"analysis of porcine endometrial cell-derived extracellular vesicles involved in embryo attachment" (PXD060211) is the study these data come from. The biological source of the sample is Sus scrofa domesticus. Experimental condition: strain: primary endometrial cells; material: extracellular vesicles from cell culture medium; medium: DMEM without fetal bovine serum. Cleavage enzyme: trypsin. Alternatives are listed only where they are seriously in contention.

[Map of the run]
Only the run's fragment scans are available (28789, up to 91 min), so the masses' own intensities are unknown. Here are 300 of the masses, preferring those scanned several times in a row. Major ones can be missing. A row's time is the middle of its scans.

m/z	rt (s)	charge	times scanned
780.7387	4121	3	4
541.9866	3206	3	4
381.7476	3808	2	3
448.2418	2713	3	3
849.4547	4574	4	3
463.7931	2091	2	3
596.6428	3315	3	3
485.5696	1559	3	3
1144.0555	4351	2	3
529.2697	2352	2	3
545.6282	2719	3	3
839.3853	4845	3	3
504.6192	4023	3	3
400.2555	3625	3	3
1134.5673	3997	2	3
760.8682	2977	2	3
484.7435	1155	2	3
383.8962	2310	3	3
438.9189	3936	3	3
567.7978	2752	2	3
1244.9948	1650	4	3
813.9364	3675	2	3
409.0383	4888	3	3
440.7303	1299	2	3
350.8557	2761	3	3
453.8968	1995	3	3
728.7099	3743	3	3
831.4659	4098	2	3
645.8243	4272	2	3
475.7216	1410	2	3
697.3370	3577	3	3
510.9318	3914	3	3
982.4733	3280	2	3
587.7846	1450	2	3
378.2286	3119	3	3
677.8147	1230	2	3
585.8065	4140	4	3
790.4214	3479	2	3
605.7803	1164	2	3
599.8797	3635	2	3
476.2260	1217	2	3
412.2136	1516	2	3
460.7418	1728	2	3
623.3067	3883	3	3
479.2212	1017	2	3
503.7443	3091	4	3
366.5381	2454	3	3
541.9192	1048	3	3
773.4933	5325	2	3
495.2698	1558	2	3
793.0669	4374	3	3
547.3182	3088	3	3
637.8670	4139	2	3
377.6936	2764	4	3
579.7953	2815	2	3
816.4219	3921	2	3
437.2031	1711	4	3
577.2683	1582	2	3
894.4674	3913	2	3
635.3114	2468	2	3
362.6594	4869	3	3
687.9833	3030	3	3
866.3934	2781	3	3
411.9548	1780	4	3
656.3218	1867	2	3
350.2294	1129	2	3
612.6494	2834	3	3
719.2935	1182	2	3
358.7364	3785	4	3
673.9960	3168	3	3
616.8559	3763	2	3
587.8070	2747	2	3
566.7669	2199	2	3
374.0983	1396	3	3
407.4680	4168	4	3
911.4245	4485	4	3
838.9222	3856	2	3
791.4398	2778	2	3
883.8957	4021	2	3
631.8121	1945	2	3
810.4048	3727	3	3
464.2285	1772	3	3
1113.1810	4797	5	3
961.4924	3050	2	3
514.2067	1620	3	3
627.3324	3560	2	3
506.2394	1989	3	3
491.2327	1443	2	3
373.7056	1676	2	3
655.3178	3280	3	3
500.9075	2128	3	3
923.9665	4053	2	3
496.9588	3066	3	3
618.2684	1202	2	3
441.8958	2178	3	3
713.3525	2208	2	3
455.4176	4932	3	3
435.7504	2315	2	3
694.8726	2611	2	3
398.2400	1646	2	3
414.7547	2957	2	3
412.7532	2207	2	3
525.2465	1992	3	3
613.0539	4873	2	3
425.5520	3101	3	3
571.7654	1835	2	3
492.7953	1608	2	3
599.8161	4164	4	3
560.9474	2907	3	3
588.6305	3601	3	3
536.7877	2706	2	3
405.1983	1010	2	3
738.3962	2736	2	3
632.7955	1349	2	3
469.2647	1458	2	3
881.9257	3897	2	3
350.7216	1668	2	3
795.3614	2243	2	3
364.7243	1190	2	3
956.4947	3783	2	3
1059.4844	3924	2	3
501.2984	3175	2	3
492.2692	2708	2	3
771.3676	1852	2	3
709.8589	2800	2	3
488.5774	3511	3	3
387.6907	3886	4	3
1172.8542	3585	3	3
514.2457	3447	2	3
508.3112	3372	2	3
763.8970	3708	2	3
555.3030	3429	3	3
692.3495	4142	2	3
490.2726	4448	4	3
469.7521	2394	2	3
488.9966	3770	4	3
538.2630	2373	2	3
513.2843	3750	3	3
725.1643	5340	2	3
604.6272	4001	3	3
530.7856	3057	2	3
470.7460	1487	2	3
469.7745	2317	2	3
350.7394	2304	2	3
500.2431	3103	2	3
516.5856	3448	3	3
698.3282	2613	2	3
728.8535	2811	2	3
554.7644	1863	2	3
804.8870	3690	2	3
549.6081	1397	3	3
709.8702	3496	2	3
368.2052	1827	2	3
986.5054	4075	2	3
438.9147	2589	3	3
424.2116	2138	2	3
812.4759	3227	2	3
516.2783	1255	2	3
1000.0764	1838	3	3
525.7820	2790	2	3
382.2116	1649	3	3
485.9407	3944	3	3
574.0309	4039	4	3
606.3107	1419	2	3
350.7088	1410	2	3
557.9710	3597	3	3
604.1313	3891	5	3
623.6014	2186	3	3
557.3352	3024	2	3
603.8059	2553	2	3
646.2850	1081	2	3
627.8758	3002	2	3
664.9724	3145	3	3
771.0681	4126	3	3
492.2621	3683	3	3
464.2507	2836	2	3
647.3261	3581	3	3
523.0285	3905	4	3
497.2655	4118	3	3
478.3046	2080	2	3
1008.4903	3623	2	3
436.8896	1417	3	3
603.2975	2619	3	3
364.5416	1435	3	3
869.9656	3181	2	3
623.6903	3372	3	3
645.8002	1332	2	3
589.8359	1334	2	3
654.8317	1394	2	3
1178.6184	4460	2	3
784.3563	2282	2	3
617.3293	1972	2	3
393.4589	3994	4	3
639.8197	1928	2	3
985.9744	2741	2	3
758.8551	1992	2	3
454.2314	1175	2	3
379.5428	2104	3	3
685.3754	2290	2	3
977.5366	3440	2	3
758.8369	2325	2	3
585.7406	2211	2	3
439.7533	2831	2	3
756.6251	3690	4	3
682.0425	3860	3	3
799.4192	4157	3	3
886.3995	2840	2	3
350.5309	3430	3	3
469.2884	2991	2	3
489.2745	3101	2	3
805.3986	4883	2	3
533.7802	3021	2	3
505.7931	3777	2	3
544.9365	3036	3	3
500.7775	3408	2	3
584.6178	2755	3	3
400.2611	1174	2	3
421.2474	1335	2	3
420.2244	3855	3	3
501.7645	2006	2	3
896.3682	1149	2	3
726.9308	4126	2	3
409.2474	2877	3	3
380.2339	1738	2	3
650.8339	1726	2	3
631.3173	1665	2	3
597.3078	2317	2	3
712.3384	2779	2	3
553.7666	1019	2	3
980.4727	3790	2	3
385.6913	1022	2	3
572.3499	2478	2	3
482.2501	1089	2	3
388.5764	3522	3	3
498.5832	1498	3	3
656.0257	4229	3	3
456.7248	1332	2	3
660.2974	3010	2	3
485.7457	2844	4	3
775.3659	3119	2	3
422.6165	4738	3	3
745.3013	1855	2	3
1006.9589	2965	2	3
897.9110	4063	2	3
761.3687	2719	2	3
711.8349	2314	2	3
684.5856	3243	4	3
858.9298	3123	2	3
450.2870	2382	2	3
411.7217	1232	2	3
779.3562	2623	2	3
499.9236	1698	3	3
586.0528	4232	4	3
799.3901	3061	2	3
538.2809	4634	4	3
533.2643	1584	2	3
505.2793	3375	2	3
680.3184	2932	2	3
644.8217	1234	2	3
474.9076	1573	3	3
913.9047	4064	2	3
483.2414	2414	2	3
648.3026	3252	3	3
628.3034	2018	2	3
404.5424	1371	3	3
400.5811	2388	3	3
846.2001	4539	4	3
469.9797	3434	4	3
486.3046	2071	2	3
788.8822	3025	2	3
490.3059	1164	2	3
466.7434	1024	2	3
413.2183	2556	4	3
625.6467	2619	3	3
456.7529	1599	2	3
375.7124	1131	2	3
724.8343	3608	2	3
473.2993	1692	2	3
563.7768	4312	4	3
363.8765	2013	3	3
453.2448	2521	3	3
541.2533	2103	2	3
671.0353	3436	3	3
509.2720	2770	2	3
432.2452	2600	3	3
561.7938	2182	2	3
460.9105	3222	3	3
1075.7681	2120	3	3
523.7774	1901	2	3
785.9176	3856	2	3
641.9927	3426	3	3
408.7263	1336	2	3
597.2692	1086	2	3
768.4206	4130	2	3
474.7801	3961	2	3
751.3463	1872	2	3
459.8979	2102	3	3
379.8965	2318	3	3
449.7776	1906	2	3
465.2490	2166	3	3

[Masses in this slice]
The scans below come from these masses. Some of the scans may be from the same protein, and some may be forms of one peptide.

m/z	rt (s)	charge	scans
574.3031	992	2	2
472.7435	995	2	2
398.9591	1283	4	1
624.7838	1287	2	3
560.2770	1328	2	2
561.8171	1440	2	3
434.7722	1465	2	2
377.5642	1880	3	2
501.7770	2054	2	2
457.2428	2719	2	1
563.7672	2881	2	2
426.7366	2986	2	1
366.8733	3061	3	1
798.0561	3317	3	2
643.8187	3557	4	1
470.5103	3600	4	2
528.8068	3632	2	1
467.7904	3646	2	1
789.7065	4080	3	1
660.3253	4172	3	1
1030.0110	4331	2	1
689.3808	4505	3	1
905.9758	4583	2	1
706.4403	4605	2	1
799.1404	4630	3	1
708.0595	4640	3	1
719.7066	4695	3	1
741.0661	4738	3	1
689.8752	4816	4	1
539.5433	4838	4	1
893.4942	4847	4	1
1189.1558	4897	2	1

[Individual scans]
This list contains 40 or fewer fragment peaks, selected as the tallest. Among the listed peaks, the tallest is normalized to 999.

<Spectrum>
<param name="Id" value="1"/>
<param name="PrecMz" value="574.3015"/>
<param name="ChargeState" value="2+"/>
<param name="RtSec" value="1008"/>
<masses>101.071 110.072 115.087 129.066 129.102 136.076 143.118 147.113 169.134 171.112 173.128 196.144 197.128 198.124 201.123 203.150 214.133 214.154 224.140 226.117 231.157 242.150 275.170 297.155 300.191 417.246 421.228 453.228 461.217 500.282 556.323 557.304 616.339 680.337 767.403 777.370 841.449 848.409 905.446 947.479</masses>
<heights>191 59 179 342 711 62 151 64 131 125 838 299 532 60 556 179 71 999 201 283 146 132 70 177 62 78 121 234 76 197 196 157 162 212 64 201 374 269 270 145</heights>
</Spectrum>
Call: TVVAGSSEAAQK (confidence 99%)
Source protein: DDAH family member 2, ADMA-independent (DDAH2, A0A8D0QC41)
Labelled peaks:
| m/z | ion |
|---|---|
| 147.113 | y1+ +K |
| 275.170 | y2+ +Q |
| 417.246 | y4+ +AA |
| 777.370 | y8+ |
| 848.409 | y9+ +A |
| 947.479 | y10+ +V |
| 201.123 | b2+ +TV |
| 300.191 | b3+ +V |
| 129.102 | y1-H2O+ |
| 173.128 | a2+ |
| 101.071 | immonium Q |

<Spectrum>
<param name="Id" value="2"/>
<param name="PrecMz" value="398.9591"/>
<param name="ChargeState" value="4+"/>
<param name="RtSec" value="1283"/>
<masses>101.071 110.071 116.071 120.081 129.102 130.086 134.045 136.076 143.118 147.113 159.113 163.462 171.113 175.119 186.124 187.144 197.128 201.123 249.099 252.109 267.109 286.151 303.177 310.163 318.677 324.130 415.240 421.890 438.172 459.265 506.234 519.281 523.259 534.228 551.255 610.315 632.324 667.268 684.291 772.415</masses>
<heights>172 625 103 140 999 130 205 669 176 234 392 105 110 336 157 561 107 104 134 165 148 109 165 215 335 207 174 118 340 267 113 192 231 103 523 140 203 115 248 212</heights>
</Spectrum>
Call: TLDPEHKGQQGVQR (confidence 90%)
Source protein: Complement C3 (C3, P01025)
Labelled peaks:
| m/z | ion |
|---|---|
| 175.119 | y1+ +R |
| 303.177 | y2+ +Q |
| 459.265 | y4+ +GV |
| 772.415 | y7+ +GQQ |
| 519.281 | y9++ +HK |
| 632.324 | y11++ +PE |
| 421.890 | y11+++ |
| 286.151 | y2-NH3+ |
| 197.128 | b2-H2O+ |
| 187.144 | a2+ |
| 101.071 | immonium Q |
| 110.071 | immonium H |

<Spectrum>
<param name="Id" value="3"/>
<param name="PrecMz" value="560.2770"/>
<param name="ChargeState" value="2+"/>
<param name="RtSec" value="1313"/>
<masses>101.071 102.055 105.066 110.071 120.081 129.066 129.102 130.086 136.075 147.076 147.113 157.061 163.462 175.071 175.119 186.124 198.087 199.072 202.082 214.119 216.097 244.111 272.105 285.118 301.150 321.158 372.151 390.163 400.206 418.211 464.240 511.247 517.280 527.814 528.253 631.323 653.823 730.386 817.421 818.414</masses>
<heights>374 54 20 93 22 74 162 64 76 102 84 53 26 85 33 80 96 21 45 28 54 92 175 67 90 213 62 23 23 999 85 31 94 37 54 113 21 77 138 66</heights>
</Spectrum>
Call: SSQSVNVPC[+71.0371]K (confidence 90%)
Source protein: IgM (A0A480QMR6)
Labelled peaks:
| m/z | ion |
|---|---|
| 147.113 | y1+ +K |
| 321.158 | y2+ +C[+71.0371] |
| 418.211 | y3+ +P |
| 517.280 | y4+ +V |
| 631.323 | y5+ +N |
| 730.386 | y6+ +V |
| 817.421 | y7+ +S |
| 175.071 | b2+ +SS |
| 390.163 | b4+ +QS |
| 129.102 | y1-H2O+ |
| 130.086 | y1-NH3+ |
| 400.206 | y7-H2O++ |
| 464.240 | y8-H2O++ |
| 157.061 | b2-H2O+ |
| 285.118 | b3-H2O+ |
| 372.151 | b4-H2O+ |
| 147.076 | a2+ |
| 186.124 | internal VN-CO |
| 198.087 | internal SQ-H2O |
| 214.119 | internal VN |
| 216.097 | internal SQ |
| 244.111 | internal PC[+71.0371]-CO |
| 272.105 | internal PC[+71.0371] |
| 301.150 | internal SVN |
| 101.071 | immonium Q |

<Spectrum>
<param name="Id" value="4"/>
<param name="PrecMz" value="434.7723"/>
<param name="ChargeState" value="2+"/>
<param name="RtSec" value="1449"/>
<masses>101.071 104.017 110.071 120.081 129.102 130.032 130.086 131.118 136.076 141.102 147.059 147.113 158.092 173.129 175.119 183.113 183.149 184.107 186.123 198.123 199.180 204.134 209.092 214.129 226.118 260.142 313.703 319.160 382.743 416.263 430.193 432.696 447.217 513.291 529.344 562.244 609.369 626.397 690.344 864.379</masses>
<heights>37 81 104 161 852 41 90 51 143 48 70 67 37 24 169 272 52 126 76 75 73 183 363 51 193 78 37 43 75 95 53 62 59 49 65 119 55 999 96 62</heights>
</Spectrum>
Call: NKPLGLAR (confidence 98%)
Source protein: Complement C3 (C3, P01025)
Labelled peaks:
| m/z | ion |
|---|---|
| 175.119 | y1+ +R |
| 416.263 | y4+ +GLA |
| 529.344 | y5+ +L |
| 626.397 | y6+ +P |
| 313.703 | y6++ |
| 158.092 | y1-NH3+ |
| 609.369 | y6-NH3+ |
| 226.118 | b2-NH3+ |

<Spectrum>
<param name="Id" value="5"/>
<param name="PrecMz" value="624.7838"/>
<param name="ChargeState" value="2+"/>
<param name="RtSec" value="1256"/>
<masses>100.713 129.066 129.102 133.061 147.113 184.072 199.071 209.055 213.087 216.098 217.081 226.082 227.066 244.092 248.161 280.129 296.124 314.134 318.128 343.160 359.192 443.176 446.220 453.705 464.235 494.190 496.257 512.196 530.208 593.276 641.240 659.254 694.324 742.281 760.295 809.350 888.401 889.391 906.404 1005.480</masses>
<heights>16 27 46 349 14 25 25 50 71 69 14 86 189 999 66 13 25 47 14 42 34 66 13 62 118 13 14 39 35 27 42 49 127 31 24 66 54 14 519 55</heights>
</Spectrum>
Call: DQVPDTESETK (confidence 99%)
Source protein: Complement C3 (C3, P01025)
Labelled peaks:
| m/z | ion |
|---|---|
| 147.113 | y1+ +K |
| 248.161 | y2+ +T |
| 464.235 | y4+ +SE |
| 593.276 | y5+ +E |
| 694.324 | y6+ +T |
| 809.350 | y7+ +D |
| 906.404 | y8+ +P |
| 453.705 | y8++ |
| 1005.480 | y9+ +V |
| 244.092 | b2+ +DQ |
| 343.160 | b3+ +V |
| 129.102 | y1-H2O+ |
| 359.192 | y3-H2O+ |
| 446.220 | y4-H2O+ |
| 888.401 | y8-H2O+ |
| 226.082 | b2-H2O+ |
| 227.066 | b2-NH3+ |
| 216.098 | a2+ |
| 199.071 | internal DT-H2O |
| 213.087 | internal PD |
| 217.081 | internal DT |
| 296.124 | internal PDT-H2O |
| 314.134 | internal PDT |
| 318.128 | internal TES |
| 443.176 | internal PDTE |
| 530.208 | internal PDTES |
| 659.254 | internal PDTESE |

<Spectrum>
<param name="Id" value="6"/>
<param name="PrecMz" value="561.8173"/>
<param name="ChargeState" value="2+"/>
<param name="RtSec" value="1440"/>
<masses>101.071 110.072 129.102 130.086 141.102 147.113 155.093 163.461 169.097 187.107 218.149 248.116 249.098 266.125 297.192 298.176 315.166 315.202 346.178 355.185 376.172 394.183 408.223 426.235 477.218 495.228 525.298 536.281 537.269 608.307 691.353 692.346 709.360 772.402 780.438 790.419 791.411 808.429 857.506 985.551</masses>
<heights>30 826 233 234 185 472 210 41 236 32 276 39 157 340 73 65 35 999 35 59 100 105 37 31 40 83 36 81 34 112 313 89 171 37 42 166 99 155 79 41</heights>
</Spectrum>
Call: HQQTLTVPAK (confidence 99%)
Source protein: Complement C3 (C3, P01025)
Labelled peaks:
| m/z | ion |
|---|---|
| 147.113 | y1+ +K |
| 218.149 | y2+ +A |
| 315.202 | y3+ +P |
| 857.506 | y8+ |
| 266.125 | b2+ +HQ |
| 394.183 | b3+ +Q |
| 495.228 | b4+ +T |
| 608.307 | b5+ +L |
| 709.360 | b6+ +T |
| 355.185 | b6++ |
| 808.429 | b7+ +V |
| 129.102 | y1-H2O+ |
| 130.086 | y1-NH3+ |
| 297.192 | y3-H2O+ |
| 298.176 | y3-NH3+ |
| 248.116 | b2-H2O+ |
| 249.098 | b2-NH3+ |
| 376.172 | b3-H2O+ |
| 477.218 | b4-H2O+ |
| 691.353 | b6-H2O+ |
| 346.178 | b6-H2O++ |
| 790.419 | b7-H2O+ |
| 791.411 | b7-NH3+ |
| 780.438 | a7+ |
| 141.102 | internal PA-CO |
| 169.097 | internal PA |
| 101.071 | immonium Q |
| 110.072 | immonium H |

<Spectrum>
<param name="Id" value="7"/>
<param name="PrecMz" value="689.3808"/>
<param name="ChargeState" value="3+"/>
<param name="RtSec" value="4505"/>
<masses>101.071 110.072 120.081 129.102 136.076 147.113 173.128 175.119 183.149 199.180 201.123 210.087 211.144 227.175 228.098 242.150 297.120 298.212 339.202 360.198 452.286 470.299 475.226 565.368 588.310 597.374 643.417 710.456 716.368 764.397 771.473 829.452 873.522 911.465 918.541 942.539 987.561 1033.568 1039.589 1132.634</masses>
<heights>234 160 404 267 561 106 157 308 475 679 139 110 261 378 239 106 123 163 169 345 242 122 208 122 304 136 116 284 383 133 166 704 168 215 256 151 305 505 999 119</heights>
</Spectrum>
Call: VRVELLYNPAFC[+71.0371]SLATAK (confidence 90%)
Source protein: Complement C3 (C3, P01025)
Labelled peaks:
| m/z | ion |
|---|---|
| 147.113 | y1+ +K |
| 764.397 | y7+ |
| 911.465 | y8+ +F |
| 597.374 | b5+ |
| 710.456 | b6+ +L |
| 873.522 | b7+ +Y |
| 987.561 | b8+ +N |
| 129.102 | y1-H2O+ |
| 201.123 | y2-NH3+ |
| 120.081 | b2-NH3++ |
| 136.076 | immonium Y |
Likely also present: IIAATIENAQPILQIDNAR [z=3] - y1+ 175.119, b2+ 227.175, b3+ 298.212, y3+ 360.198, b5+ 470.299, y4+ 475.226, y5+ 588.310, y6+ 716.368, y7+ 829.452, y8+ 942.539, y9+ 1039.589

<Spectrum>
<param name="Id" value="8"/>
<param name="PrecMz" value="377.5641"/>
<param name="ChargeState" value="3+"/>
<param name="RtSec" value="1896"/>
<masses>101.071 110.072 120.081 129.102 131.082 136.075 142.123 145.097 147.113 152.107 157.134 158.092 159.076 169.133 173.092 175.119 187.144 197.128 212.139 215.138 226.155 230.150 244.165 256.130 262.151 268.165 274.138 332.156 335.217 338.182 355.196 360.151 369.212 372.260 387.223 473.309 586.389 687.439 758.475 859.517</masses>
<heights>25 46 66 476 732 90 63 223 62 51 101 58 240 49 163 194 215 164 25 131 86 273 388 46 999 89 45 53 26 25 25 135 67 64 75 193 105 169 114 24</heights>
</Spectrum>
Call: SALTATITKPK (confidence 99%)
Source protein: IgM (A0A480QMR6)
Labelled peaks:
| m/z | ion |
|---|---|
| 147.113 | y1+ +K |
| 244.165 | y2+ +P |
| 372.260 | y3+ +K |
| 473.309 | y4+ +T |
| 586.389 | y5+ +I |
| 687.439 | y6+ +T |
| 758.475 | y7+ +A |
| 859.517 | y8+ +T |
| 159.076 | b2+ +SA |
| 129.102 | y1-H2O+ |
| 226.155 | y2-H2O+ |
| 335.217 | y6-H2O++ |
| 355.196 | b4-H2O+ |
| 131.082 | a2+ |
| 256.130 | internal TAT-H2O |
| 274.138 | internal TAT |
| 387.223 | internal LTAT |

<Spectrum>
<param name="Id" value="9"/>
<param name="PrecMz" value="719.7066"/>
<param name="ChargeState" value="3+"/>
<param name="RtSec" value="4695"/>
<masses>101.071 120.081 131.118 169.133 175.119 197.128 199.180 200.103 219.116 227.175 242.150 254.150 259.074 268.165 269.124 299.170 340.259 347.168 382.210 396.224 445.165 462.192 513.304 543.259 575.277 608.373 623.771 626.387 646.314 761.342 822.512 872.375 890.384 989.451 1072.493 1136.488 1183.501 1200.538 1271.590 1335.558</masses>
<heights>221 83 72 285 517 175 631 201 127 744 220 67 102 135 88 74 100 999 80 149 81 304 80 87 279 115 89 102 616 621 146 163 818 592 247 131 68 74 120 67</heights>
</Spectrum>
Call: ILLQGTPVAQM(+15.99)VEDAIDGDR (confidence 90%)
Source protein: Complement C3 (C3, P01025)
Labelled peaks:
| m/z | ion |
|---|---|
| 175.119 | y1+ +R |
| 347.168 | y3+ +GD |
| 462.192 | y4+ +D |
| 575.277 | y5+ +I |
| 646.314 | y6+ +A |
| 761.342 | y7+ +D |
| 890.384 | y8+ +E |
| 989.451 | y9+ +V |
| 1136.488 | y10+ +M(+15.99) |
| 227.175 | b2+ +IL |
| 340.259 | b3+ +L |
| 626.387 | b6+ +QGT |
| 822.512 | b8+ +PV |
| 445.165 | y4-NH3+ |
| 872.375 | y8-H2O+ |
| 1072.493 | y10-CH4SO+ |
| 623.771 | y11-H2O++ |
| 1271.590 | y12-CH4SO+ |
| 608.373 | b6-H2O+ |
| 199.180 | a2+ |
| 169.133 | internal PV-CO |
| 197.128 | internal PV |
| 200.103 | internal AQ |
| 242.150 | internal LQ |
| 268.165 | internal PVA |
| 299.170 | internal LQG |
| 396.224 | internal PVAQ |
| 543.259 | internal PVAQM(+15.99) |
| 101.071 | immonium Q |

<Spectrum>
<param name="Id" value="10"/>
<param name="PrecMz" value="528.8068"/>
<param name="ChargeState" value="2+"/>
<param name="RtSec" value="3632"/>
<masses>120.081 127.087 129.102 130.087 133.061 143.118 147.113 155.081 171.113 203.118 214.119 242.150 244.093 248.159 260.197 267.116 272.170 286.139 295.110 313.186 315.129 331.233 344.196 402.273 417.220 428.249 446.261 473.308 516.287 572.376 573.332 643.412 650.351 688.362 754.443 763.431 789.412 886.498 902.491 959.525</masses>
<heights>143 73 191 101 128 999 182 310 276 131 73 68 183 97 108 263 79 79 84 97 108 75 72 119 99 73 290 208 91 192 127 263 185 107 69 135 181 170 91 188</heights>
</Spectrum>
Call: GIDQAVAAALK (confidence 99%)
Source protein: Glutathione hydrolase 1 proenzyme (GGT1, P20735)
Labelled peaks:
| m/z | ion |
|---|---|
| 147.113 | y1+ +K |
| 260.197 | y2+ +L |
| 331.233 | y3+ +A |
| 402.273 | y4+ +A |
| 473.308 | y5+ +A |
| 572.376 | y6+ +V |
| 643.412 | y7+ +A |
| 886.498 | y9+ +DQ |
| 171.113 | b2+ +GI |
| 286.139 | b3+ +D |
| 129.102 | y1-H2O+ |
| 130.087 | y1-NH3+ |
| 754.443 | y8-NH3+ |
| 143.118 | a2+ |
| 214.119 | internal AAA |
| 242.150 | internal AVA |
| 244.093 | internal DQ |
| 313.186 | internal AVAA |
| 315.129 | internal DQA |

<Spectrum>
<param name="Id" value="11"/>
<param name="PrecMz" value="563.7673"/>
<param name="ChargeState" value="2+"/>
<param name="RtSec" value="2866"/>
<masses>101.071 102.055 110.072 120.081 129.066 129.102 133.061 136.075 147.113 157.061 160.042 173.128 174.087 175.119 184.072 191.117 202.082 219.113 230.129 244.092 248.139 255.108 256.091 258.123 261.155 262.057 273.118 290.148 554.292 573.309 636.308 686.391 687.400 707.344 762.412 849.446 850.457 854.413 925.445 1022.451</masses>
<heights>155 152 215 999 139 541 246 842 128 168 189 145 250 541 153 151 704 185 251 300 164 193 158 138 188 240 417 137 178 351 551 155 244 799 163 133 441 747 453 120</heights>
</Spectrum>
Call: NSAFAAFQDR (confidence 99%)
Source protein: Complement C3 (C3, P01025)
Labelled peaks:
| m/z | ion |
|---|---|
| 175.119 | y1+ +R |
| 290.148 | y2+ +D |
| 636.308 | y5+ +AFQ |
| 707.344 | y6+ +A |
| 854.413 | y7+ +F |
| 925.445 | y8+ +A |
| 202.082 | b2+ +NS |
| 273.118 | b3+ +A |
| 184.072 | b2-H2O+ |
| 255.108 | b3-H2O+ |
| 256.091 | b3-NH3+ |
| 174.087 | a2+ |
| 191.117 | internal AF-CO |
| 219.113 | internal AF |
| 244.092 | internal QD |
| 101.071 | immonium Q |
| 120.081 | immonium F |

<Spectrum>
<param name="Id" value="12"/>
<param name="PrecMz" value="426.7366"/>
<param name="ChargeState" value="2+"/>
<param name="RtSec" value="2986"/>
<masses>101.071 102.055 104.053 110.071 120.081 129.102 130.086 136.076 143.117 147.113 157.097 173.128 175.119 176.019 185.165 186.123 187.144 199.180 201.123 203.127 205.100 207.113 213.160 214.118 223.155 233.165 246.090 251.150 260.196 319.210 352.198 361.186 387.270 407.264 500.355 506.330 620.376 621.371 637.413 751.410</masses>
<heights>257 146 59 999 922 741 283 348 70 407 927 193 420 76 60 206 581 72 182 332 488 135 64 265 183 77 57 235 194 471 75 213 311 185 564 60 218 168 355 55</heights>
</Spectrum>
Call: TMNVFLK (confidence 99%)
Source protein: Complement C3 (C3, P01025)
Labelled peaks:
| m/z | ion |
|---|---|
| 147.113 | y1+ +K |
| 260.196 | y2+ +L |
| 407.264 | y3+ +F |
| 506.330 | y4+ +V |
| 620.376 | y5+ +N |
| 751.410 | y6+ +M |
| 129.102 | y1-H2O+ |
| 130.086 | y1-NH3+ |
| 205.100 | a2+ |
| 361.186 | internal NVF |
| 104.053 | immonium M |
| 120.081 | immonium F |

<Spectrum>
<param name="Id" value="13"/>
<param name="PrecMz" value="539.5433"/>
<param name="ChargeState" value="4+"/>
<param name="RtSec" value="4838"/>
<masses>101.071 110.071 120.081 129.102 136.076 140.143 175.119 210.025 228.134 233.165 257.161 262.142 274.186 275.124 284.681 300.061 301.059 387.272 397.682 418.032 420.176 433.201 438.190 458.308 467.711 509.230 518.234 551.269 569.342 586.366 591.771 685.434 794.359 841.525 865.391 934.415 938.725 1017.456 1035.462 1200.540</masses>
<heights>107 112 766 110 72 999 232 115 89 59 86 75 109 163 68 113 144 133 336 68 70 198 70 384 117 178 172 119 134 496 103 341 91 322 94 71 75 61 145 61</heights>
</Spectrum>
Call: HHYIQDASTFIGVVQAIVR at M+1 (confidence 99%)
Source protein: Glutathione hydrolase 1 proenzyme (GGT1, P20735)
Labelled peaks:
| m/z | ion |
|---|---|
| 175.119 | y1+ +R |
| 274.186 | y2+ +V |
| 387.272 | y3+ +I |
| 458.308 | y4+ +A |
| 586.366 | y5+ +Q |
| 685.434 | y6+ +V |
| 841.525 | y8+ +GV |
| 275.124 | b2+ +HH |
| 438.190 | b3+ +Y |
| 551.269 | b4+ +I |
| 794.359 | b6+ +QD |
| 397.682 | b6++ |
| 865.391 | b7+ +A |
| 433.201 | b7++ |
| 1200.540 | b10+ +STF |
| 257.161 | y2-NH3+ |
| 569.342 | y5-NH3+ |
| 420.176 | b3-H2O+ |
| 934.415 | b8-H2O+ |
| 467.711 | b8-H2O++ |
| 1035.462 | b9-H2O+ |
| 518.234 | b9-H2O++ |
| 591.771 | b10-H2O++ |
| 228.134 | internal VQ |
| 101.071 | immonium Q |
| 110.071 | immonium H |
| 120.081 | immonium F |
| 136.076 | immonium Y |

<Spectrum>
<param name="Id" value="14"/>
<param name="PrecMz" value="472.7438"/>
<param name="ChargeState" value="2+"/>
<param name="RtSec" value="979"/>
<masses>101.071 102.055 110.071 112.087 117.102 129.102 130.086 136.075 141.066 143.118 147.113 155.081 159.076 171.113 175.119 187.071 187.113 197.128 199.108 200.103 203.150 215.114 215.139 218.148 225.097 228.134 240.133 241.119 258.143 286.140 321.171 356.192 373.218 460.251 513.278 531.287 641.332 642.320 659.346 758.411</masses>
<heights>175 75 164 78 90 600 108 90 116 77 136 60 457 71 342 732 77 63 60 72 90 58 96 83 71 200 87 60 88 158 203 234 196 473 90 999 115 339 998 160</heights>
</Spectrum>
Call: DAVQASPTR (confidence 99%)
Source protein: IgM (A0A480QMR6)
Labelled peaks:
| m/z | ion |
|---|---|
| 175.119 | y1+ +R |
| 373.218 | y3+ +PT |
| 460.251 | y4+ +S |
| 531.287 | y5+ +A |
| 659.346 | y6+ +Q |
| 758.411 | y7+ +V |
| 187.071 | b2+ +DA |
| 286.140 | b3+ +V |
| 356.192 | y3-NH3+ |
| 513.278 | y5-H2O+ |
| 641.332 | y6-H2O+ |
| 642.320 | y6-NH3+ |
| 321.171 | y6-H2O++ |
| 159.076 | a2+ |
| 258.143 | a3+ |
| 143.118 | internal AV-CO |
| 171.113 | internal AV |
| 199.108 | internal PT |
| 200.103 | internal QA |
| 228.134 | internal VQ |
| 101.071 | immonium Q |
| 112.087 | immonium R-NH3 |

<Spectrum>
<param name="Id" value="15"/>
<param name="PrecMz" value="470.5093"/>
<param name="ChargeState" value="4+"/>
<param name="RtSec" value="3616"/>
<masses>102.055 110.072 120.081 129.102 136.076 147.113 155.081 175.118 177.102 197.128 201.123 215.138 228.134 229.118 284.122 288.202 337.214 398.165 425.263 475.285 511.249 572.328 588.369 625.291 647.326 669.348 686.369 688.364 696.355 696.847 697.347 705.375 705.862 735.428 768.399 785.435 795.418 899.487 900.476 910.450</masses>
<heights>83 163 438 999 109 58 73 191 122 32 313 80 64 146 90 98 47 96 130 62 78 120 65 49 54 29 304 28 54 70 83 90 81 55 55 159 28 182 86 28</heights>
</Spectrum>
Call: VELKPGENLNVNFHLR (confidence 99%)
Source protein: Complement C3 (C3, P01025)
Labelled peaks:
| m/z | ion |
|---|---|
| 175.118 | y1+ +R |
| 288.202 | y2+ +L |
| 425.263 | y3+ +H |
| 572.328 | y4+ +F |
| 686.369 | y5+ +N |
| 785.435 | y6+ +V |
| 899.487 | y7+ +N |
| 705.375 | y12++ |
| 229.118 | b2+ +VE |
| 669.348 | y5-NH3+ |
| 696.355 | y12-H2O++ |
| 696.847 | y12-NH3++ |
| 201.123 | a2+ |
| 155.081 | internal PG |
| 228.134 | internal NL |
| 284.122 | internal PGE |
| 398.165 | internal PGEN |
| 511.249 | internal PGENL |
| 625.291 | internal PGENLN |
| 102.055 | immonium E |
| 110.072 | immonium H |
| 120.081 | immonium F |
| 697.347 | y12-NH3++ isotope |

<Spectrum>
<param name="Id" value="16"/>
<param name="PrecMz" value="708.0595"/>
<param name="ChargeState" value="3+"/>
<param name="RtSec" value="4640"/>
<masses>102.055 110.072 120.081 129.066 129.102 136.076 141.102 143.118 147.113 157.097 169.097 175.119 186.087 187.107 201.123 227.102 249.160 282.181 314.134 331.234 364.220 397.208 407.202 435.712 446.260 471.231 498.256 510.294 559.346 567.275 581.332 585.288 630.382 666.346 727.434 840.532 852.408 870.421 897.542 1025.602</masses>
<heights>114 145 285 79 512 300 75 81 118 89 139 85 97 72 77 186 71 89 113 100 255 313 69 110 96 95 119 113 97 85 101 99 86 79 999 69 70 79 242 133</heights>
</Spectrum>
Call: GVPESLASVEGAGAGLPALDLAK (confidence 85%)
Source protein: DDAH family member 2, ADMA-independent (DDAH2, A0A8D0QC41)
Labelled peaks:
| m/z | ion |
|---|---|
| 147.113 | y1+ +K |
| 331.234 | y3+ +LA |
| 446.260 | y4+ +D |
| 559.346 | y5+ +L |
| 630.382 | y6+ +A |
| 727.434 | y7+ +P |
| 364.220 | y7++ |
| 897.542 | y9+ +GL |
| 1025.602 | y11+ +GA |
| 157.097 | b2+ +GV |
| 201.123 | y2-NH3+ |
| 129.102 | a2+ |
| 129.066 | internal GA |
| 141.102 | internal PA-CO |
| 169.097 | internal PA |
| 186.087 | internal GAG |
| 187.107 | internal SV |
| 227.102 | internal PE |
| 282.181 | internal LPA |
| 314.134 | internal PES |
| 397.208 | internal PALD |
| 498.256 | internal PESLA |
| 510.294 | internal PALDL |
| 581.332 | internal PALDLA |
| 585.288 | internal PESLAS |
| 102.055 | immonium E |

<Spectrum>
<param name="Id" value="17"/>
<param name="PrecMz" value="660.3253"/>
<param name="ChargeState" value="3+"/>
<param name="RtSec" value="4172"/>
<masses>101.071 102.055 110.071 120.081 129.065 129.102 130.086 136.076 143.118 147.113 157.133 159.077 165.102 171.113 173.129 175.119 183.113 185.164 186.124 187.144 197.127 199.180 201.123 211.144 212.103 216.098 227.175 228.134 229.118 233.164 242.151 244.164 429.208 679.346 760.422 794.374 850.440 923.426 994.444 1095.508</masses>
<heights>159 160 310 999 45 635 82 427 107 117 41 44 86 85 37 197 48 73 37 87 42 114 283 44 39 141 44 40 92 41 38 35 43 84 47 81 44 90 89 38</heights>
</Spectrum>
Call: DIQEAGGIVTAEDLNNYR at M+1 (confidence 90%)
Source protein: Glutathione hydrolase 1 proenzyme (GGT1, P20735)
Labelled peaks:
| m/z | ion |
|---|---|
| 175.119 | y1+ +R |
| 679.346 | y5+ |
| 794.374 | y6+ +D |
| 923.426 | y7+ +E |
| 994.444 | y8+ +A |
| 1095.508 | y9+ +T |
| 229.118 | b2+ +DI |
| 201.123 | a2+ |
| 228.134 | internal GGI |
| 101.071 | immonium Q |
| 102.055 | immonium E |
| 136.076 | immonium Y |

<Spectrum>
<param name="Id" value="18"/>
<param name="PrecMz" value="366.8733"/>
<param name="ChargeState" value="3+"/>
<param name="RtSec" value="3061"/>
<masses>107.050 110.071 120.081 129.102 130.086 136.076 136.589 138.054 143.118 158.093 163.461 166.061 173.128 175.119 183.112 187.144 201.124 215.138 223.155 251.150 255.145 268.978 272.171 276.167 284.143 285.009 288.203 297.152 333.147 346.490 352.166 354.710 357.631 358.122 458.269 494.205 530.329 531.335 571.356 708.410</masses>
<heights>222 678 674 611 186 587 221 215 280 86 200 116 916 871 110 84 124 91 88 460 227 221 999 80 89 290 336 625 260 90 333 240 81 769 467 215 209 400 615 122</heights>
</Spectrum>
Call: NYLHLSVPR (confidence 99%)
Source protein: a variant or close relative of Complement C3 (C3, P01025)
Labelled peaks:
| m/z | ion |
|---|---|
| 175.119 | y1+ +R |
| 272.171 | y2+ +P |
| 136.589 | y2++ |
| 458.269 | y4+ +SV |
| 571.356 | y5+ +L |
| 708.410 | y6+ +H |
| 354.710 | y6++ |
| 158.093 | y1-NH3+ |
| 255.145 | y2-NH3+ |
| 110.071 | immonium H |
| 136.076 | immonium Y |

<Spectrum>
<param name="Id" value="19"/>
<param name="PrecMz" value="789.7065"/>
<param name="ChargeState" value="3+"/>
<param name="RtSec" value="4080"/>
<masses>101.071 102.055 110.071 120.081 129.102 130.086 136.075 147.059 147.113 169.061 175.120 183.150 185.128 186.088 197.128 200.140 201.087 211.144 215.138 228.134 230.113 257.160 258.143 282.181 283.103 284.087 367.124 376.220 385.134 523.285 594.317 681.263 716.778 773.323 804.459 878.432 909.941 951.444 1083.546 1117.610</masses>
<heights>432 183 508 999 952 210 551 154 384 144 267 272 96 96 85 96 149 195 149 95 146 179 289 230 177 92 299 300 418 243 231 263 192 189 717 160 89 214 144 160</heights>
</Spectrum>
Call: QGDTFSC[+71.0371]M[+15.9949]VGHEALPLAFTQK (confidence 90%)
Source protein: IgM (A0A480QMR6)
Labelled peaks:
| m/z | ion |
|---|---|
| 147.113 | y1+ +K |
| 376.220 | y3+ +TQ |
| 523.285 | y4+ +F |
| 594.317 | y5+ +A |
| 804.459 | y7+ +PL |
| 1117.610 | y10+ +EAL |
| 909.941 | y16++ |
| 186.088 | b2+ +QG |
| 129.102 | y1-H2O+ |
| 130.086 | y1-NH3+ |
| 257.160 | y2-H2O+ |
| 258.143 | y2-NH3+ |
| 169.061 | b2-NH3+ |
| 283.103 | b3-H2O+ |
| 284.087 | b3-NH3+ |
| 385.134 | b4-NH3+ |
| 681.263 | b12-H2O++ |
| 716.778 | b13-H2O++ |
| 773.323 | b14-H2O++ |
| 101.071 | a1+ |
| 183.150 | internal LP-CO |
| 185.128 | internal AL |
| 201.087 | internal EA |
| 211.144 | internal LP |
| 230.113 | internal TQ |
| 282.181 | internal ALP |
| 102.055 | immonium E |
| 110.071 | immonium H |
| 120.081 | immonium F |

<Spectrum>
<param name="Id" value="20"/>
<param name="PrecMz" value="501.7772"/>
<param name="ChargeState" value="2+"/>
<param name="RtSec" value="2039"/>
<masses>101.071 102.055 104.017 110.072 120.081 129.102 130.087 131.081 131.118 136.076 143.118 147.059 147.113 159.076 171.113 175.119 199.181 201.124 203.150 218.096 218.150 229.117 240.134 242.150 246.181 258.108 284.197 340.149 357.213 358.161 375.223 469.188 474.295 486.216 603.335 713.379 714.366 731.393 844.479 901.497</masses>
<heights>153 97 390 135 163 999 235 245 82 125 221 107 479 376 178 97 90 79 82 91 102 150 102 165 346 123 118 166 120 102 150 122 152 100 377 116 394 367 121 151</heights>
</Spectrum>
Call: TGLQEVEVK (confidence 99%)
Source protein: Complement C3 (C3, P01025)
Labelled peaks:
| m/z | ion |
|---|---|
| 147.113 | y1+ +K |
| 246.181 | y2+ +V |
| 375.223 | y3+ +E |
| 474.295 | y4+ +V |
| 603.335 | y5+ +E |
| 731.393 | y6+ +Q |
| 844.479 | y7+ +L |
| 901.497 | y8+ +G |
| 159.076 | b2+ +TG |
| 129.102 | y1-H2O+ |
| 130.087 | y1-NH3+ |
| 357.213 | y3-H2O+ |
| 713.379 | y6-H2O+ |
| 714.366 | y6-NH3+ |
| 131.081 | a2+ |
| 143.118 | internal GL-CO |
| 171.113 | internal GL |
| 201.124 | internal EV-CO |
| 229.117 | internal EV |
| 242.150 | internal LQ |
| 258.108 | internal QE |
| 340.149 | internal EVE-H2O |
| 358.161 | internal EVE |
| 486.216 | internal QEVE |
| 101.071 | immonium Q |
| 102.055 | immonium E |

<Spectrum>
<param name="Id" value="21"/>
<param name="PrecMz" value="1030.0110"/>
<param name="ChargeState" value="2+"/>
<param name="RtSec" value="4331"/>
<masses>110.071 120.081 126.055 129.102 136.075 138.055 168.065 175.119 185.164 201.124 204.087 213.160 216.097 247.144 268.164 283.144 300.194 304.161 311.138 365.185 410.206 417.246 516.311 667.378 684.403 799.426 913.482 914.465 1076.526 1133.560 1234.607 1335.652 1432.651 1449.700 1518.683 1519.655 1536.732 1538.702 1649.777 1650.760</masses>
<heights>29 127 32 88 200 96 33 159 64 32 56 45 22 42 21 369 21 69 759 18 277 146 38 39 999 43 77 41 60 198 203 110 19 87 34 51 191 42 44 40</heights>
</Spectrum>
Call: YFVISNTTGYNDPAVLER (confidence 99%)
Source protein: Protein farnesyltransferase/geranylgeranyltransferase type-1 subunit alpha (FNTA, A0A0B8RVW6)
Labelled peaks:
| m/z | ion |
|---|---|
| 175.119 | y1+ +R |
| 304.161 | y2+ +E |
| 417.246 | y3+ +L |
| 516.311 | y4+ +V |
| 684.403 | y6+ +PA |
| 799.426 | y7+ +D |
| 913.482 | y8+ +N |
| 1076.526 | y9+ +Y |
| 1133.560 | y10+ +G |
| 1234.607 | y11+ +T |
| 1335.652 | y12+ +T |
| 1449.700 | y13+ +N |
| 1536.732 | y14+ +S |
| 311.138 | b2+ +YF |
| 410.206 | b3+ +V |
| 667.378 | y6-NH3+ |
| 1432.651 | y13-NH3+ |
| 283.144 | a2+ |
| 185.164 | internal VI-CO |
| 201.124 | internal IS |
| 213.160 | internal VI |
| 216.097 | internal NT |
| 247.144 | internal FV |
| 268.164 | internal PAV |
| 300.194 | internal VIS |
| 120.081 | immonium F |
| 136.075 | immonium Y |

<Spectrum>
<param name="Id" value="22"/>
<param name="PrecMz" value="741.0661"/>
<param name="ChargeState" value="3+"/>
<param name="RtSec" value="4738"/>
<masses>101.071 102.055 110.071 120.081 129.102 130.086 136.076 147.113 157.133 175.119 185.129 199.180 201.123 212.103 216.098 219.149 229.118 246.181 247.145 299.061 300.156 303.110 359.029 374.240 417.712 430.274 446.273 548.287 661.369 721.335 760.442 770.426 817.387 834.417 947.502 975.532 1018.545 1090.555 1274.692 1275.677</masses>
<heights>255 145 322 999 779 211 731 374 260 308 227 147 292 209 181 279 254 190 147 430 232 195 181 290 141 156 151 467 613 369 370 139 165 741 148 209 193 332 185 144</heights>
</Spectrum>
Call: VFAM[+15.9949]AANLIAIDSQVLC[+71.0371]GAVK (confidence 90%)
Source protein: Complement C3 (C3, P01025)
Labelled peaks:
| m/z | ion |
|---|---|
| 147.113 | y1+ +K |
| 246.181 | y2+ +V |
| 374.240 | y4+ +GA |
| 548.287 | y5+ +C[+71.0371] |
| 661.369 | y6+ +L |
| 760.442 | y7+ +V |
| 975.532 | y9+ +SQ |
| 1090.555 | y10+ +D |
| 1274.692 | y12+ +AI |
| 247.145 | b2+ +VF |
| 721.335 | b7+ |
| 834.417 | b8+ +L |
| 947.502 | b9+ +I |
| 1018.545 | b10+ +A |
| 129.102 | y1-H2O+ |
| 130.086 | y1-NH3+ |
| 817.387 | b8-NH3+ |
| 219.149 | a2+ |
| 157.133 | internal IA-CO |
| 185.129 | internal IA |
| 201.123 | internal ID-CO |
| 216.098 | internal SQ |
| 229.118 | internal ID |
| 300.156 | internal AID |
| 303.110 | internal C[+71.0371]GA |
| 101.071 | immonium Q |
| 120.081 | immonium F |

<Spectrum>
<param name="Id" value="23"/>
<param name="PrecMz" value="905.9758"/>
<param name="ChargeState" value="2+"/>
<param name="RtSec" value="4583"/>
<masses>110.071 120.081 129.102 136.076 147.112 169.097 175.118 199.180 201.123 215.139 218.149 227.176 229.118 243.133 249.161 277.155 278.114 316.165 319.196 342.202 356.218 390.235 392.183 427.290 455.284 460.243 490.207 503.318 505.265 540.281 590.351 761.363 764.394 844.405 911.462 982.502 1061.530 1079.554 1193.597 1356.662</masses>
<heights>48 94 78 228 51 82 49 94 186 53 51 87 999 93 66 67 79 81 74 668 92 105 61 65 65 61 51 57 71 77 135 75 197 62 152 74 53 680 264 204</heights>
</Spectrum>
Against scan 7, this peptide measures about 255.18 Da lighter. Recurring here: that scan's y1+, y7+ and y8+. Shifted by that mass: that scan's b6+ to 455.284 (b4+ here).
Call: VELLYNPAFC[+71.0371]SLATAK (confidence 90%)
Source protein: Complement C3 (C3, P01025)
Labelled peaks:
| m/z | ion |
|---|---|
| 147.112 | y1+ +K |
| 218.149 | y2+ +A |
| 319.196 | y3+ +T |
| 390.235 | y4+ +A |
| 503.318 | y5+ +L |
| 590.351 | y6+ +S |
| 764.394 | y7+ +C[+71.0371] |
| 911.462 | y8+ +F |
| 982.502 | y9+ +A |
| 1079.554 | y10+ +P |
| 540.281 | y10++ |
| 1193.597 | y11+ +N |
| 1356.662 | y12+ +Y |
| 229.118 | b2+ +VE |
| 342.202 | b3+ +L |
| 455.284 | b4+ +L |
| 129.102 | y1-H2O+ |
| 201.123 | a2+ |
| 427.290 | a4+ |
| 169.097 | internal PA |
| 199.180 | internal LL-CO |
| 215.139 | internal EL-CO |
| 227.176 | internal LL |
| 243.133 | internal EL |
| 249.161 | internal LY-CO |
| 277.155 | internal LY |
| 278.114 | internal YN |
| 316.165 | internal PAF |
| 356.218 | internal ELL |
| 120.081 | immonium F |
| 136.076 | immonium Y |

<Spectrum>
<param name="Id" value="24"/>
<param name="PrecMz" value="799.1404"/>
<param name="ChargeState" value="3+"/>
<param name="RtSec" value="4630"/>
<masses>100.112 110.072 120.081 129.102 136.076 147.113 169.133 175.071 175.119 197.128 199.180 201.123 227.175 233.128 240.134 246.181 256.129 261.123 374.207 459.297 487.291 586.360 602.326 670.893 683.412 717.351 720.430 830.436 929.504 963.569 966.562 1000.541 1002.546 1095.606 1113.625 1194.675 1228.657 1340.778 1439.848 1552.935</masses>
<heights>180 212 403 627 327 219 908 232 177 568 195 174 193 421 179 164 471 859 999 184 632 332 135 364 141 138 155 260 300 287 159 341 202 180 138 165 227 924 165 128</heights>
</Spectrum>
Call: SSVPVPYIIVPLKTGLQEVEVK (confidence 90%)
Source protein: Complement C3 (C3, P01025)
Labelled peaks:
| m/z | ion |
|---|---|
| 147.113 | y1+ +K |
| 246.181 | y2+ +V |
| 1002.546 | y9+ |
| 1340.778 | y12+ +PLK |
| 670.893 | y12++ |
| 1439.848 | y13+ +V |
| 720.430 | y13++ |
| 1552.935 | y14+ +I |
| 963.569 | y17++ +PYI |
| 175.071 | b2+ +SS |
| 129.102 | y1-H2O+ |
| 1113.625 | y10-NH3+ |
| 256.129 | b3-H2O+ |
| 374.207 | internal PYI |
| 487.291 | internal PYII |
| 586.360 | internal PYIIV |
| 683.412 | internal PVPYII |
| 136.076 | immonium Y |

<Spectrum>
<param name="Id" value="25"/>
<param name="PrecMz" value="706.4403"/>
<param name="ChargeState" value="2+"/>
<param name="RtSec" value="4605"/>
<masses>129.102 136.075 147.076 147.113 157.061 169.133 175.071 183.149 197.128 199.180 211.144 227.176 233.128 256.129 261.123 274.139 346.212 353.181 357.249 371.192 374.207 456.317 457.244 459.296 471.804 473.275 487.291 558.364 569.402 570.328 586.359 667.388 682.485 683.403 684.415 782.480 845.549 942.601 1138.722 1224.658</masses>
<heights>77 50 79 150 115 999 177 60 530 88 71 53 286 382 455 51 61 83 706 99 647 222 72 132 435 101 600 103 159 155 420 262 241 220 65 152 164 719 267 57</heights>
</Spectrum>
Relative to scan 24, the neutral mass is about 983.53 Da lighter. Recurring here: that scan's b2+ and y1+. Shifted by that mass, divided by the ion's charge: that scan's y12+ to 357.249 (y3+ here), y13+ to 456.317 (y4+ here), y14+ to 569.402 (y5+ here), y17++ to 471.804 (y8++ here).
Call: SSVPVPYIIVPLK (confidence 90%)
Source protein: Complement C3 (C3, P01025)
Labelled peaks:
| m/z | ion |
|---|---|
| 147.113 | y1+ +K |
| 357.249 | y3+ +PL |
| 456.317 | y4+ +V |
| 569.402 | y5+ +I |
| 682.485 | y6+ +I |
| 845.549 | y7+ +Y |
| 942.601 | y8+ +P |
| 471.804 | y8++ |
| 1138.722 | y10+ +PV |
| 175.071 | b2+ +SS |
| 274.139 | b3+ +V |
| 371.192 | b4+ +P |
| 129.102 | y1-H2O+ |
| 157.061 | b2-H2O+ |
| 256.129 | b3-H2O+ |
| 353.181 | b4-H2O+ |
| 147.076 | a2+ |
| 169.133 | internal VP-CO |
| 183.149 | internal PL-CO |
| 197.128 | internal VP |
| 199.180 | internal II-CO |
| 211.144 | internal PL |
| 227.176 | internal II |
| 233.128 | internal PY-CO |
| 261.123 | internal PY |
| 374.207 | internal PYI |
| 457.244 | internal PVPY |
| 473.275 | internal VPYI |
| 487.291 | internal PYII |
| 570.328 | internal PVPYI |
| 586.359 | internal PYIIV |
| 136.075 | immonium Y |

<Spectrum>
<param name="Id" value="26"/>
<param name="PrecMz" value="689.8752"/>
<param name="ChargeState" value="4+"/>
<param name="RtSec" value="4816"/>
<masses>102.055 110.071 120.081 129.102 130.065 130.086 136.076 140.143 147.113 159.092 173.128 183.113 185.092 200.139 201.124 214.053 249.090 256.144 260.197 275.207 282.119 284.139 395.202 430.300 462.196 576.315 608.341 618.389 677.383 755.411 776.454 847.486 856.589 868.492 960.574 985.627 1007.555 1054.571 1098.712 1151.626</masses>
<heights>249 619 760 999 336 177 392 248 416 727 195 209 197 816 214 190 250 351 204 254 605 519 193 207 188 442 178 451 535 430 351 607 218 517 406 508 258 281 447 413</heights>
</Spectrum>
Call: TM(+15.99)NVFLKDSITTWEILAVSLSDKK at M+1 (confidence 90%)
Source protein: Complement C3 (C3, P01025)
Labelled peaks:
| m/z | ion |
|---|---|
| 147.113 | y1+ +K |
| 275.207 | y2+ +K |
| 677.383 | y6+ |
| 776.454 | y7+ +V |
| 847.486 | y8+ +A |
| 960.574 | y9+ +L |
| 249.090 | b2+ +TM(+15.99) |
| 462.196 | b4+ +NV |
| 129.102 | y1-H2O+ |
| 130.086 | y1-NH3+ |
| 185.092 | b2-CH4SO+ |
| 102.055 | immonium E |
| 120.081 | immonium F |
| 159.092 | immonium W |

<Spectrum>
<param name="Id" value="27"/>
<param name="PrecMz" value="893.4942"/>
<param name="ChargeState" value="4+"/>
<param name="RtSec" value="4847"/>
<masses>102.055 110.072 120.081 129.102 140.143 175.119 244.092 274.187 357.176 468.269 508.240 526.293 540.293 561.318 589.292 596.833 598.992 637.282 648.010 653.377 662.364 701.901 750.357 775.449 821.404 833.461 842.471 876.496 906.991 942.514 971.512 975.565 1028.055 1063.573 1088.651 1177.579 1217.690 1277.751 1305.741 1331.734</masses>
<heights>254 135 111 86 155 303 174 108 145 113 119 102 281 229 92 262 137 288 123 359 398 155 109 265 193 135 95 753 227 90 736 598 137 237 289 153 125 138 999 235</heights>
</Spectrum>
Call: VNTFRPQVHLLPPPSEELALNELVTLTC[+71.0371]LVR at M+1 (confidence 90%)
Source protein: IgM (A0A480QMR6)
Labelled peaks:
| m/z | ion |
|---|---|
| 175.119 | y1+ +R |
| 274.187 | y2+ +V |
| 561.318 | y4+ +C[+71.0371]L |
| 662.364 | y5+ +T |
| 775.449 | y6+ +L |
| 876.496 | y7+ +T |
| 975.565 | y8+ +V |
| 1088.651 | y9+ +L |
| 1217.690 | y10+ +E |
| 1331.734 | y11+ +N |
| 942.514 | b8+ |
| 540.293 | b9++ +H |
| 596.833 | b10++ +L |
| 1305.741 | b11+ +L |
| 653.377 | b11++ |
| 701.901 | b12++ +P |
| 468.269 | b12+++ |
| 842.471 | b15++ +PPS |
| 906.991 | b16++ +E |
| 971.512 | b17++ +E |
| 648.010 | b17+++ |
| 1028.055 | b18++ +L |
| 1063.573 | b19++ +A |
| 833.461 | b15-H2O++ |
| 1277.751 | a11+ |
| 244.092 | internal NE |
| 357.176 | internal LNE |
| 508.240 | internal PPPSE |
| 637.282 | internal PPPSEE |
| 102.055 | immonium E |
| 110.072 | immonium H |
| 120.081 | immonium F |

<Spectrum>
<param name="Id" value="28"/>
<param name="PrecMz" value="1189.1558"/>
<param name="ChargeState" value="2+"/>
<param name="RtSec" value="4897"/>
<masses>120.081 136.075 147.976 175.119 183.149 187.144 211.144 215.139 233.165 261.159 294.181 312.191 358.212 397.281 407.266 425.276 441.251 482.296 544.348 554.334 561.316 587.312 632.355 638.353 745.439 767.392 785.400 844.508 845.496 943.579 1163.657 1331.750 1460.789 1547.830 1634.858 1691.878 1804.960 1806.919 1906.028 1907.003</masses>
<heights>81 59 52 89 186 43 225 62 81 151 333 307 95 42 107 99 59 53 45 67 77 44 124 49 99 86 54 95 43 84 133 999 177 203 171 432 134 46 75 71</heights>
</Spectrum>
Call: IFPLTLGSSEPAGYVVIAC[+71.0371]LVR at M+1 (confidence 90%)
Source protein: IgM (A0A480QMR6)
Labelled peaks:
| m/z | ion |
|---|---|
| 175.119 | y1+ +R |
| 561.316 | y4+ +C[+71.0371]LV |
| 632.355 | y5+ +A |
| 745.439 | y6+ +I |
| 844.508 | y7+ +V |
| 943.579 | y8+ +V |
| 1163.657 | y10+ +GY |
| 1331.750 | y12+ +PA |
| 1460.789 | y13+ +E |
| 1547.830 | y14+ +S |
| 1634.858 | y15+ +S |
| 1691.878 | y16+ +G |
| 1804.960 | y17+ +L |
| 261.159 | b2+ +IF |
| 358.212 | b3+ +P |
| 554.334 | b5-H2O+ |
| 233.165 | a2+ |
| 183.149 | internal PL-CO |
| 187.144 | internal LT-CO |
| 211.144 | internal PL |
| 215.139 | internal LT |
| 294.181 | internal PLT-H2O |
| 312.191 | internal PLT |
| 425.276 | internal PLTL |
| 482.296 | internal PLTLG |
| 120.081 | immonium F |
| 136.075 | immonium Y |

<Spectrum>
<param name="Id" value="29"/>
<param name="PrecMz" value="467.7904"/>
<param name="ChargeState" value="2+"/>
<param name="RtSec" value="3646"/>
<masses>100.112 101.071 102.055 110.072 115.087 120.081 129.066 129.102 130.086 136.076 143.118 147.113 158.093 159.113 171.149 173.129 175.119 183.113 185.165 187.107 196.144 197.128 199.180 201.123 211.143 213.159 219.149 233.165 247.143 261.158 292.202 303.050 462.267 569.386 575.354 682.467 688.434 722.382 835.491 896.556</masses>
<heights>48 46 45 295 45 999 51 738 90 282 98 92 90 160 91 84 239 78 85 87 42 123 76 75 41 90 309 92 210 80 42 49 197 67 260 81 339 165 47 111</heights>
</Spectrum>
Call: VFLLVTSR (confidence 98%)
Source protein: Tubulin-specific chaperone C (TBCC, A0A4X1SFI3)
Labelled peaks:
| m/z | ion |
|---|---|
| 175.119 | y1+ +R |
| 462.267 | y4+ +VTS |
| 575.354 | y5+ +L |
| 688.434 | y6+ +L |
| 835.491 | y7+ +F |
| 247.143 | b2+ +VF |
| 158.093 | y1-NH3+ |
| 219.149 | a2+ |
| 173.129 | internal VT-CO |
| 183.113 | internal VT-H2O |
| 185.165 | internal LV-CO |
| 201.123 | internal VT |
| 213.159 | internal LV |
| 233.165 | internal FL-CO |
| 261.158 | internal FL |
| 120.081 | immonium F |

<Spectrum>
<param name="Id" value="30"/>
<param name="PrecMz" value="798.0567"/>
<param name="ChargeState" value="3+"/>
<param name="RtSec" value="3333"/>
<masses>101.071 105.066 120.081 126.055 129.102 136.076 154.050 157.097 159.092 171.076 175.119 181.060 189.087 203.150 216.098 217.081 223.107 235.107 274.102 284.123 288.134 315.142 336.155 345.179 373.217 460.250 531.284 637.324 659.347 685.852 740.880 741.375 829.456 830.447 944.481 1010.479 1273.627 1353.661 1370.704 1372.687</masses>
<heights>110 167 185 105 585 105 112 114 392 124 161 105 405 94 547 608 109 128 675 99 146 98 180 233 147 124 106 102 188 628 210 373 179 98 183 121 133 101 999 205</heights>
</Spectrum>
Against scan 14, the neutral mass is about 1447.68 Da heavier. Recurring here: scan 14's y1+, y3+, y4+, y5+ and y6+.
Call: SEGVSFTWQPSGGKDAVQASPTR (confidence 99%)
Source protein: IgM (A0A480QMR6)
Labelled peaks:
| m/z | ion |
|---|---|
| 175.119 | y1+ +R |
| 373.217 | y3+ +PT |
| 460.250 | y4+ +S |
| 531.284 | y5+ +A |
| 659.347 | y6+ +Q |
| 829.456 | y8+ +AV |
| 944.481 | y9+ +D |
| 1273.627 | y13+ |
| 637.324 | y13++ |
| 1370.704 | y14+ +P |
| 685.852 | y14++ |
| 217.081 | b2+ +SE |
| 274.102 | b3+ +G |
| 1010.479 | b20++ |
| 741.375 | y7-NH3+ |
| 1353.661 | y14-NH3+ |
| 740.880 | y15-H2O++ |
| 189.087 | a2+ |
| 129.102 | internal GV-CO |
| 157.097 | internal GV |
| 235.107 | internal SF |
| 288.134 | internal TW |
| 315.142 | internal WQ |
| 336.155 | internal SFT |
| 101.071 | immonium Q |
| 120.081 | immonium F |
| 159.092 | immonium W |

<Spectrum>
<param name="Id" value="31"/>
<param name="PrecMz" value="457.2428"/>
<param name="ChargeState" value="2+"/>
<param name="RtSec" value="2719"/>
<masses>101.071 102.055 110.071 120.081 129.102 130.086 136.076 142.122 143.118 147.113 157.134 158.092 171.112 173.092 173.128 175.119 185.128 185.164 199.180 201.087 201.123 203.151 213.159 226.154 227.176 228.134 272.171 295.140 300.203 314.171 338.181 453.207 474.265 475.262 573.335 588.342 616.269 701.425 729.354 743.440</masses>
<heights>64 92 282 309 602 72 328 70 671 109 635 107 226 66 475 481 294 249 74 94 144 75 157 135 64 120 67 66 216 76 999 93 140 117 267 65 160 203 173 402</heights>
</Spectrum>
Call: AILYN(+0.98)YR (confidence 99%)
Source protein: Complement C3 (C3, P01025)
Labelled peaks:
| m/z | ion |
|---|---|
| 175.119 | y1+ +R |
| 338.181 | y2+ +Y |
| 453.207 | y3+ +N(+0.98) |
| 616.269 | y4+ +Y |
| 729.354 | y5+ +L |
| 185.128 | b2+ +AI |
| 158.092 | y1-NH3+ |
| 157.134 | a2+ |
| 136.076 | immonium Y |

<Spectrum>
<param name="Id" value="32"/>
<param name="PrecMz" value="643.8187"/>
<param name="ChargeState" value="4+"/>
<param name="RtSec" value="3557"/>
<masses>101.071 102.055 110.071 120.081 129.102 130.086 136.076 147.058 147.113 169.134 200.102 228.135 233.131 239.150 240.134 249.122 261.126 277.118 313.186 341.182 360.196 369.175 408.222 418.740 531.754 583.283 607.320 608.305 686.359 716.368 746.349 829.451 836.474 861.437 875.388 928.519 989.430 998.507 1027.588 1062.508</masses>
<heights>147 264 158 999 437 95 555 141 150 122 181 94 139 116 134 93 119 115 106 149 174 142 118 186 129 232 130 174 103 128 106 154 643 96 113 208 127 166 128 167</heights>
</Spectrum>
Call: QKPDGVFEENGPVIHQEM(+15.99)IGGFK (confidence 60%)
Source protein: Complement C3 (C3, P01025), if the peptide is right
Labelled peaks:
| m/z | ion |
|---|---|
| 147.113 | y1+ +K |
| 408.222 | y4+ +GGF |
| 1062.508 | y9+ |
| 531.754 | y9++ |
| 686.359 | y12++ +PVI |
| 129.102 | y1-H2O+ |
| 130.086 | y1-NH3+ |
| 998.507 | y9-CH4SO+ |
| 239.150 | b2-H2O+ |
| 240.134 | b2-NH3+ |
| 120.081 | b2-H2O++ |
| 607.320 | b6-H2O+ |
| 608.305 | b6-NH3+ |
| 101.071 | a1+ |
| 228.135 | internal IGG |
| 341.182 | internal KPD |
| 369.175 | internal PDGV |
| 102.055 | immonium E |
| 110.071 | immonium H |

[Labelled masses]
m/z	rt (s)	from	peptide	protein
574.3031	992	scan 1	TVVAGSSEAAQK	DDAH2
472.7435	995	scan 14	DAVQASPTR	IgM (A0A480QMR6)
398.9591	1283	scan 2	TLDPEHKGQQGVQR	C3
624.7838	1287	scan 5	DQVPDTESETK	C3
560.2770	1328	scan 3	SSQSVNVPC[+71.0371]K	IgM (A0A480QMR6)
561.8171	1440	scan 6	HQQTLTVPAK	C3
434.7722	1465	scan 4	NKPLGLAR	C3
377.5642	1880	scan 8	SALTATITKPK	IgM (A0A480QMR6)
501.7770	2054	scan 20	TGLQEVEVK	C3
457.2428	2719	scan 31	AILYN(+0.98)YR	C3
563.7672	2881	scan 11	NSAFAAFQDR	C3
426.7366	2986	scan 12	TMNVFLK	C3
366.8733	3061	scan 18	NYLHLSVPR	a variant or close relative of C3
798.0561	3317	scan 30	SEGVSFTWQPSGGKDAVQASPTR	IgM (A0A480QMR6)
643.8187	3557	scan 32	QKPDGVFEENGPVIHQEM(+15.99)IGGFK (uncertain)	C3, if the peptide is right
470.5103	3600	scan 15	VELKPGENLNVNFHLR	C3
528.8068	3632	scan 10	GIDQAVAAALK	GGT1
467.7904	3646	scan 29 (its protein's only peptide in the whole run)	VFLLVTSR	TBCC (rests on one peptide)
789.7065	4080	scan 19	QGDTFSC[+71.0371]M[+15.9949]VGHEALPLAFTQK	IgM (A0A480QMR6)
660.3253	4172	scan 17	DIQEAGGIVTAEDLNNYR at M+1	GGT1
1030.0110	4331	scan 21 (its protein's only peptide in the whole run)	YFVISNTTGYNDPAVLER	FNTA (rests on one peptide)
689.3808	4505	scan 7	VRVELLYNPAFC[+71.0371]SLATAK	C3
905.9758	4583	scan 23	VELLYNPAFC[+71.0371]SLATAK	C3
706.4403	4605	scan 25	SSVPVPYIIVPLK	C3
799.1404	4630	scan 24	SSVPVPYIIVPLKTGLQEVEVK	C3
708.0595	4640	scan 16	GVPESLASVEGAGAGLPALDLAK	DDAH2
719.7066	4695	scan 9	ILLQGTPVAQM(+15.99)VEDAIDGDR	C3
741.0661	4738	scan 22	VFAM[+15.9949]AANLIAIDSQVLC[+71.0371]GAVK	C3
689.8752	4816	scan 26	TM(+15.99)NVFLKDSITTWEILAVSLSDKK at M+1	C3
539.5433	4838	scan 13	HHYIQDASTFIGVVQAIVR at M+1	GGT1
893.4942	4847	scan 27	VNTFRPQVHLLPPPSEELALNELVTLTC[+71.0371]LVR at M+1	IgM (A0A480QMR6)
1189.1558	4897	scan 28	IFPLTLGSSEPAGYVVIAC[+71.0371]LVR at M+1	IgM (A0A480QMR6)

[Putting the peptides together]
- Scans 1 and 16: 2 peptides of DDAH family member 2, ADMA-independent (DDAH2, A0A8D0QC41). These scans cover residues 18-40 and 183-194 of its 285 residues.
- Scans 2, 4, 5, 6, 7, 9, 11, 12, 15, 18, 20, 22, 23, 24, 25, 26 and 31: 17 peptides of Complement C3 (C3, P01025) or of its close relatives. Scan 32 may belong here too.
- Scans 3, 8, 14, 19, 27, 28 and 30: 7 peptides of IgM (A0A480QMR6). These scans cover residues 47-68, 130-139, 182-204, 240-281 and 335-355 of its 381 residues.
- Scans 10, 13 and 17: 3 peptides of Glutathione hydrolase 1 proenzyme (GGT1, P20735). These scans cover residues 239-256, 517-527 and 530-548 of its 568 residues.